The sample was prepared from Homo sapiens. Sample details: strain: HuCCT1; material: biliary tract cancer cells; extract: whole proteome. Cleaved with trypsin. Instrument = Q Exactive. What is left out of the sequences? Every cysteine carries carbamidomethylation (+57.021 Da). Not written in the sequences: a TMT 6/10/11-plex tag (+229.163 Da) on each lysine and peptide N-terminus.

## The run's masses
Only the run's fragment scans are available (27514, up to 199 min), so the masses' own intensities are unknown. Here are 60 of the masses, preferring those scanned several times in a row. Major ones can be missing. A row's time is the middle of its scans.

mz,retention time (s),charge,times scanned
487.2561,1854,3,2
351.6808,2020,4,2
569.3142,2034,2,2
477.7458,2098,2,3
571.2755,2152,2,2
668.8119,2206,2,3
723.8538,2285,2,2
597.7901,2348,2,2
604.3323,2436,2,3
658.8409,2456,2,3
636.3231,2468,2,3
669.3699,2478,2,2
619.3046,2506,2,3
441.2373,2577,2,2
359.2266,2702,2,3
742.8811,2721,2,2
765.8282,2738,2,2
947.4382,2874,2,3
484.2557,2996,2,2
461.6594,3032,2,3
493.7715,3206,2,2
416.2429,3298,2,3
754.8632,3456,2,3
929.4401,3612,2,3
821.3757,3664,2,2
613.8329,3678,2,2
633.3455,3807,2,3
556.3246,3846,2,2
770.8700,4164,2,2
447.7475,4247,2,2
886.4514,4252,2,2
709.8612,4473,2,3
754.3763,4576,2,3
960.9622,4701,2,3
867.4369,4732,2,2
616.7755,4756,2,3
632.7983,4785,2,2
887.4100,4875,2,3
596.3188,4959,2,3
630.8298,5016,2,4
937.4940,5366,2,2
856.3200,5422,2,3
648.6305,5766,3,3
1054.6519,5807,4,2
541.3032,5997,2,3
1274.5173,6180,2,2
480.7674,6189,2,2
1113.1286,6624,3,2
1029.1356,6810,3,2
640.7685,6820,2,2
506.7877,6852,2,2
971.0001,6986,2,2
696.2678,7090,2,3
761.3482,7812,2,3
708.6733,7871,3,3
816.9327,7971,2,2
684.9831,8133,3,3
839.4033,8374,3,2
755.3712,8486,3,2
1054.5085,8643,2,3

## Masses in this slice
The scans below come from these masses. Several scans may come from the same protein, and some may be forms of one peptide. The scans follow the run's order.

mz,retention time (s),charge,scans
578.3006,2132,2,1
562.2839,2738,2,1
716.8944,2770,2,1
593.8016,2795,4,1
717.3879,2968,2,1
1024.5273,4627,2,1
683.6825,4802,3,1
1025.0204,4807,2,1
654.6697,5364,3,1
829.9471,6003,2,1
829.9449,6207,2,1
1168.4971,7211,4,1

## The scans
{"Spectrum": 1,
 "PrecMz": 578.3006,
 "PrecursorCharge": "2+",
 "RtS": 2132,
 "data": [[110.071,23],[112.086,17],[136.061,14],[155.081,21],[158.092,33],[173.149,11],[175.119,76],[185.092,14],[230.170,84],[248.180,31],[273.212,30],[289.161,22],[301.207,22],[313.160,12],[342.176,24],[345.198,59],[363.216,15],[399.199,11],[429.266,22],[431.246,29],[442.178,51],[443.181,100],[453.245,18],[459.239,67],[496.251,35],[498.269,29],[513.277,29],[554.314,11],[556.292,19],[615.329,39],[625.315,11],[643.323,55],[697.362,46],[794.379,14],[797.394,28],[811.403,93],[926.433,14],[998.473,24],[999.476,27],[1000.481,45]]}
Likeliest peptide: DNPSPGPSR, 99%
Fragment assignments: 811.403: y8, 230.170: intact tag, 175.119: y1, 459.239: b2, 345.198: b1, 643.323: b4, 697.362: y7, 615.329: a4, 496.251: y5-NH3, 158.092: y1-NH3, 513.277: y5, 431.246: a2, 797.394: b6, 342.176: y3-NH3, 155.081: internal PG, 556.292: b3, 112.086: imm. R-NH3, 794.379: y8-NH3, 185.092: internal PS, 399.199: y4-NH3, 625.315: b4-H2O

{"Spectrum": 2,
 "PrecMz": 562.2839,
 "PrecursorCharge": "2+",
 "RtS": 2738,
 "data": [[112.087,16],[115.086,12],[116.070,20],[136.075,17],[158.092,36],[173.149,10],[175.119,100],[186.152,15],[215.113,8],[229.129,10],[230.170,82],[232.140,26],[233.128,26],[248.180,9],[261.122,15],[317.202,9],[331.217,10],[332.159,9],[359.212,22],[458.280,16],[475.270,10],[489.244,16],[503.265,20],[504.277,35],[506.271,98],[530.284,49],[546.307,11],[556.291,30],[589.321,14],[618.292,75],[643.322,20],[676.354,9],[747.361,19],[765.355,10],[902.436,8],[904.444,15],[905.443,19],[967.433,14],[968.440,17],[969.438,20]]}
Likeliest peptide: EVMSSEGR, 99%
Fragment assignments: 175.119: y1, 230.170: intact tag, 158.092: y1-NH3, 232.140: y2, 359.212: b1, 458.280: b2, 112.087: imm. R-NH3, 589.321: b3, 765.355: y7, 331.217: a1, 676.354: b4, 215.113: y2-NH3

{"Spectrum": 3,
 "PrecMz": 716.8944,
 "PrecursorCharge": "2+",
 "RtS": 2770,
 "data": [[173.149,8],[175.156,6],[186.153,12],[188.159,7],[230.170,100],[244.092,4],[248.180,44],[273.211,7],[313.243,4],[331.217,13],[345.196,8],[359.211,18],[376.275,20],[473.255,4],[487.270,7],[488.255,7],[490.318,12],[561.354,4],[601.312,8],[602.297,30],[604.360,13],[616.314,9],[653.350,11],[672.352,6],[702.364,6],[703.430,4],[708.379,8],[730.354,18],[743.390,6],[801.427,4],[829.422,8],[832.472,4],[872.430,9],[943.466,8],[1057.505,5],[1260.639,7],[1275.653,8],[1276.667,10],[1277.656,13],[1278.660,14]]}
Likeliest peptide: EQDQVNNK, 99%
Fragment assignments: 230.170: intact tag, 602.297: b3, 376.275: y1, 730.354: b4, 359.211: b1, 604.360: y3, 331.217: a1, 490.318: y2, 708.379: prec-NH3++, 829.422: b5, 943.466: b6, 487.270: b2, 702.364: a4, 1057.505: b7, 703.430: y4, 801.427: a5

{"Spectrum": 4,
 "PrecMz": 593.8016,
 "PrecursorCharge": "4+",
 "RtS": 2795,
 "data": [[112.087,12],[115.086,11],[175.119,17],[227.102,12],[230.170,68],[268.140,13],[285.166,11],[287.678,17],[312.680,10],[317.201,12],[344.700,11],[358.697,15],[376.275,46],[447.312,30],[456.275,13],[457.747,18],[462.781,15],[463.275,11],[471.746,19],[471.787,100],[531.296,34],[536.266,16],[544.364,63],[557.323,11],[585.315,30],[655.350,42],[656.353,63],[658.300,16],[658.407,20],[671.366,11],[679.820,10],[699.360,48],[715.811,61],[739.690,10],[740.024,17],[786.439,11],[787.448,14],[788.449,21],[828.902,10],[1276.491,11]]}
Likeliest peptide: SRENPEEDEDQRNPAK, 99%
Fragment assignments: 471.787: y6++, 230.170: intact tag, 544.364: y3, 715.811: b10++, 699.360: b4-NH3, 376.275: y1, 585.315: b3-NH3, 447.312: y2, 658.407: y4, 471.746: b6++, 536.266: b7++, 658.300: b9++, 358.697: b4++, 456.275: b2-NH3, 227.102: internal PE, 112.087: imm. R-NH3, 317.201: b1, 463.275: y6-NH3++, 285.166: internal QR, 828.902: y12++

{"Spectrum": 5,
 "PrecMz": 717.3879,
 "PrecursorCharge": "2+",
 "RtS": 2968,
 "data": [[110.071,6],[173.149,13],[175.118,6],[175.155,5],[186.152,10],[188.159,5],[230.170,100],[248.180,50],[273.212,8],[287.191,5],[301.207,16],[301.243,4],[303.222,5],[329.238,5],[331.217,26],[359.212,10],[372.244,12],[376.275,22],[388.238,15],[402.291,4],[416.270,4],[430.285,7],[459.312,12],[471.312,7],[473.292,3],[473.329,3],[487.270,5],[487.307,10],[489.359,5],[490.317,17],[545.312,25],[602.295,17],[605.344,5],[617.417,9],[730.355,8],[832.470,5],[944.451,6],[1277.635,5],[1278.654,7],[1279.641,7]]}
Against scan 3, the neutral mass is about 0.99 Da heavier. The peaks in common include scan 3's b1, b2, b3, b4, y1 and y2. Moved by the same mass: scan 3's b6 to 944.451, y3 to 605.344.
Likeliest peptide: EQDQVN(deam)NK, 99%
Fragment assignments: 230.170: intact tag, 331.217: a1, 376.275: y1, 490.317: y2, 602.295: b3, 359.212: b1, 730.355: b4, 944.451: b6, 487.270: b2, 832.470: y5, 605.344: y3, 473.292: y2-NH3

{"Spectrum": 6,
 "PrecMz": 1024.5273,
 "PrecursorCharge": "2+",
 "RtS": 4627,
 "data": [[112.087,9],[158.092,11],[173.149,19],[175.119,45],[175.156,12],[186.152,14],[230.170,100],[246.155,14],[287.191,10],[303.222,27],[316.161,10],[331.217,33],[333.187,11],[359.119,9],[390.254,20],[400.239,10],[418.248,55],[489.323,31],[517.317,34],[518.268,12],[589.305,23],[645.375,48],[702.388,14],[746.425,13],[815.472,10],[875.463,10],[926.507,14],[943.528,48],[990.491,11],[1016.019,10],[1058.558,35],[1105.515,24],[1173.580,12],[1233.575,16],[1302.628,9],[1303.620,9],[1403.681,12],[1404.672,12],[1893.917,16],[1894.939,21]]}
Likeliest peptide: TSVQTEDDQLIAGQSAR, 99%
Fragment assignments: 230.170: intact tag, 418.248: b2, 645.375: b4, 943.528: y9, 175.119: y1, 1058.558: y10, 517.317: b3, 331.217: b1, 489.323: a3, 303.222: a1, 1105.515: b8, 589.305: y6, 390.254: a2, 1233.575: b9, 702.388: y7, 246.155: y2, 926.507: y9-NH3, 746.425: b5, 518.268: y5, 1403.681: y13, 1173.580: y11, 158.092: y1-NH3, 333.187: y3, 990.491: b7, 400.239: b2-H2O, 875.463: b6, 316.161: y3-NH3, 815.472: y8, 1016.019: prec-NH3++, 359.119: internal DDQ, 1302.628: y12, 112.087: imm. R-NH3

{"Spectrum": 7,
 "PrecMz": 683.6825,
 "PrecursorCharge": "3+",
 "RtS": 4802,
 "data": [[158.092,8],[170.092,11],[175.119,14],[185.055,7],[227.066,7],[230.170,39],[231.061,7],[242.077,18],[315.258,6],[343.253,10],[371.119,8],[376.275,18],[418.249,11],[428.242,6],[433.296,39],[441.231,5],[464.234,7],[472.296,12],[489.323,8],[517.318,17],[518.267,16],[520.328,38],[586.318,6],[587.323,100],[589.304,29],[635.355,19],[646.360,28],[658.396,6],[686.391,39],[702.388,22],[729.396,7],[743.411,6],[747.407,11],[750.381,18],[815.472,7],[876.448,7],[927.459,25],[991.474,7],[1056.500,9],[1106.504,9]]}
Against scan 6, this peptide measures about 0.99 Da heavier. Recurring here: that scan's b2, b3, y1, y5, y6, y7 and y8. Moved by the same mass: that scan's b4 to 646.360, b5 to 747.407, b6 to 876.448, b7 to 991.474, b8 to 1106.504.
Likeliest peptide: TSVQ(deam)TEDDQLIAGQSAR, 99%
Fragment assignments: 230.170: intact tag, 589.304: y6, 646.360: b4, 702.388: y7, 517.318: b3, 518.267: y5, 175.119: y1, 747.407: b5, 418.249: b2, 1106.504: b8, 158.092: y1-NH3, 489.323: a3, 991.474: b7, 729.396: b5-H2O, 815.472: y8, 876.448: b6

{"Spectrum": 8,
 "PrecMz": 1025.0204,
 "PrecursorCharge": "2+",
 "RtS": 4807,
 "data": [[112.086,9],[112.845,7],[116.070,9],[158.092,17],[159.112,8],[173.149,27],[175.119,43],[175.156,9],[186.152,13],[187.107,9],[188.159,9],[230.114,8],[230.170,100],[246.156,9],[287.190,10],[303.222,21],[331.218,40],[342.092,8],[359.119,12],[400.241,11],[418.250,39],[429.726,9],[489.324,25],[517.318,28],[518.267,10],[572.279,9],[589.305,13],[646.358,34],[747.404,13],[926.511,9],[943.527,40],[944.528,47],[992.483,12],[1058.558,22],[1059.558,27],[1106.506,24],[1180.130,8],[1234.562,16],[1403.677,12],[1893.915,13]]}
The same neutral mass as scan 7, in a different charge state and at about the same time. Shared peaks include that scan's b2, b3, b4, b5, b8, y1, y5 and y6.
Likeliest peptide: TSVQ(deam)TEDDQLIAGQSAR, 99%
Fragment assignments: 230.170: intact tag, 944.528: y9 isotope, 175.119: y1, 943.527: y9, 331.218: b1, 418.250: b2, 646.358: b4, 517.318: b3, 1059.558: y10 isotope, 489.324: a3, 1106.506: b8, 1058.558: y10, 303.222: a1, 158.092: y1-NH3, 1234.562: b9, 747.404: b5, 589.305: y6, 1403.677: y13, 359.119: internal DDQ, 400.241: b2-H2O, 518.267: y5, 926.511: y9-NH3, 112.086: imm. R-NH3, 187.107: internal SV, 246.156: y2, 572.279: y6-NH3, 159.112: internal SV-CO

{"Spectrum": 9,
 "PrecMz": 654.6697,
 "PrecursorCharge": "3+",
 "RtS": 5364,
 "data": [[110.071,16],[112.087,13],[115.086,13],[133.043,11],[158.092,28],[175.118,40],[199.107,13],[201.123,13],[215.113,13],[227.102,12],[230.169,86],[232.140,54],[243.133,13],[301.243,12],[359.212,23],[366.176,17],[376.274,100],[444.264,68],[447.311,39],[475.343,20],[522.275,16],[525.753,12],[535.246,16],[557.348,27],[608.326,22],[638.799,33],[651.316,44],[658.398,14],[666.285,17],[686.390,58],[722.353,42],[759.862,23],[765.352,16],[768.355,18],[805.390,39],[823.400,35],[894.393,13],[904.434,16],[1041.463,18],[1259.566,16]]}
Compared with scan 2, this peptide measures about 838.43 Da heavier. Shared peaks include scan 2's y1, y2 and y7.
Likeliest peptide: VDLEPEREVMSSEGR, 90%
Fragment assignments: 230.169: intact tag, 444.264: b2, 686.390: b4, 232.140: y2, 175.118: y1, 638.799: y11++, 158.092: y1-NH3, 557.348: b3, 759.862: y13++, 666.285: y6, 535.246: y5, 1259.566: y11-NH3, 765.352: y7, 658.398: a4, 894.393: y8, 215.113: y2-NH3, 112.087: imm. R-NH3, 243.133: internal LE, 199.107: internal EP-CO, 525.753: y9++, 301.243: a1, 227.102: internal EP

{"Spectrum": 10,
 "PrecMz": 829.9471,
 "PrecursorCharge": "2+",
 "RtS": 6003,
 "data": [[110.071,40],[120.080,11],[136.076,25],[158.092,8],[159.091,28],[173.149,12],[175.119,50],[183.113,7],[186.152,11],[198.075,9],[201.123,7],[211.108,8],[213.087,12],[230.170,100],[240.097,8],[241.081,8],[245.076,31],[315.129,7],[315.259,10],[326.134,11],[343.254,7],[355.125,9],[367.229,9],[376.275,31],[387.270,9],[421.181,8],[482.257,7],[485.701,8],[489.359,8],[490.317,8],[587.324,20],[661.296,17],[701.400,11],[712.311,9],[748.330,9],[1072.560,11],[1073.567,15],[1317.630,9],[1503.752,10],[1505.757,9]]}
Likeliest peptide: IEDLEEGQQ(deam)VIR, 30% / IEDLEEGQ(deam)QVIR, 20%
Fragment assignments under the best match: 230.170: intact tag, 175.119: y1, 587.324: b3, 1072.560: y9, 701.400: y6, 315.259: a1, 387.270: y3, 158.092: y1-NH3, 343.254: b1, 315.129: internal EGQ

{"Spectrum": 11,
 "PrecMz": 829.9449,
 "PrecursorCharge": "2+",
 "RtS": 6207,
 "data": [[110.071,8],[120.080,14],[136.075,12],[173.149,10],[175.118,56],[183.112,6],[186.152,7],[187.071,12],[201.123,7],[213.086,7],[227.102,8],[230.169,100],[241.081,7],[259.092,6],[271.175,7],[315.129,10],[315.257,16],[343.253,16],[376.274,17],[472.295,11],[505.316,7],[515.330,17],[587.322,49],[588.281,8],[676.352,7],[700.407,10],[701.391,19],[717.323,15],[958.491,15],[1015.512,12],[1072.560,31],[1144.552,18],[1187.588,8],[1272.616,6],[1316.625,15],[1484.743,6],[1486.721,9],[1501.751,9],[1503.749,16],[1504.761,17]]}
Likeliest peptide: IEDLEEGQ(deam)QVIR, 98%
Fragment assignments: 230.169: intact tag, 175.118: y1, 587.322: b3, 1072.560: y9, 701.391: y6, 1144.552: b8, 515.330: y4, 343.253: b1, 315.257: a1, 1316.625: y11, 958.491: b6, 1015.512: b7, 187.071: internal EG, 472.295: b2, 700.407: b4, 315.129: internal GQ(deam)Q, 1187.588: y10, 271.175: y2-NH3, 241.081: internal EE-H2O, 259.092: internal EE, 1272.616: b9

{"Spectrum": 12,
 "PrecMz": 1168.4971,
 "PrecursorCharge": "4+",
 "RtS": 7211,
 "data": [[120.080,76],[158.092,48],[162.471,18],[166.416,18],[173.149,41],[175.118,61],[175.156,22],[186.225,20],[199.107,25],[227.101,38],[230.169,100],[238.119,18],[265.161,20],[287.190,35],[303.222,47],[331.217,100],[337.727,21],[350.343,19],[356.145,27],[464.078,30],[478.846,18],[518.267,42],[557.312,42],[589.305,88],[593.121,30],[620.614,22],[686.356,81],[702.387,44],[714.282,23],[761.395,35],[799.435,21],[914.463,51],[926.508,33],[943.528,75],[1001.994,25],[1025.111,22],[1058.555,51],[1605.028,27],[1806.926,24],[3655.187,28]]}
Likeliest peptide: TPEELDDS(ph)DFETEDFDVRS(ph)RTS(ph)VQTEDDQLIAGQSAR, 10% / TPEELDDS(ph)DFETEDFDVRSRTS(ph)VQT(ph)EDDQLIAGQSAR, 10% / TPEELDDS(ph)DFETEDFDVRS(ph)RTSVQT(ph)EDDQLIAGQSAR, 10% / TPEELDDS(ph)DFETEDFDVRSRT(ph)S(ph)VQTEDDQLIAGQSAR, 5%
Fragment assignments under the best match: 331.217: b1, 230.169: intact tag, 589.305: y6, 686.356: b4, 120.080: imm. F, 943.528: y9, 175.118: y1, 1058.555: y10, 914.463: b6, 158.092: y1-NH3, 303.222: a1, 702.387: y7, 518.267: y5, 557.312: b3, 227.101: internal PE, 926.508: y9-NH3, 356.145: internal PEE, 199.107: internal PE-CO, 799.435: b5

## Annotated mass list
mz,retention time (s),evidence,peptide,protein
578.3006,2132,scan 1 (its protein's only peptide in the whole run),DNPSPGPSR,AVEN (rests on one peptide)
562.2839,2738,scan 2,EVMSSEGR,RAP2C
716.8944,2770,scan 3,EQDQVNNK,TAP2
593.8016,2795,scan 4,SRENPEEDEDQRNPAK,SOAT1
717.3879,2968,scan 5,EQDQVN(deam)NK,TAP2
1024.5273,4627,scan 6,TSVQTEDDQLIAGQSAR,CTNNA1 (or a close relative)
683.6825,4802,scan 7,TSVQ(deam)TEDDQLIAGQSAR,CTNNA1 (or a close relative)
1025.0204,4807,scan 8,TSVQ(deam)TEDDQLIAGQSAR,CTNNA1 (or a close relative)
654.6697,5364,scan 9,VDLEPEREVMSSEGR,RAP2C
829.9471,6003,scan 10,IEDLEEGQQ(deam)VIR (only a guess),"CKAP5, if the peptide is right"
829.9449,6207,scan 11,IEDLEEGQ(deam)QVIR,CKAP5
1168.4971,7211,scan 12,TPEELDDS(ph)DFETEDFDVRS(ph)RTS(ph)VQTEDDQLIAGQSAR (only a guess),"CTNNA1, if the peptide is right"

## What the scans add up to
- Scans 2 and 9: 2 peptides of Ras-related protein Rap-2c (RAP2C, Q9Y3L5). These scans cover residues 118-132 of its 183 residues.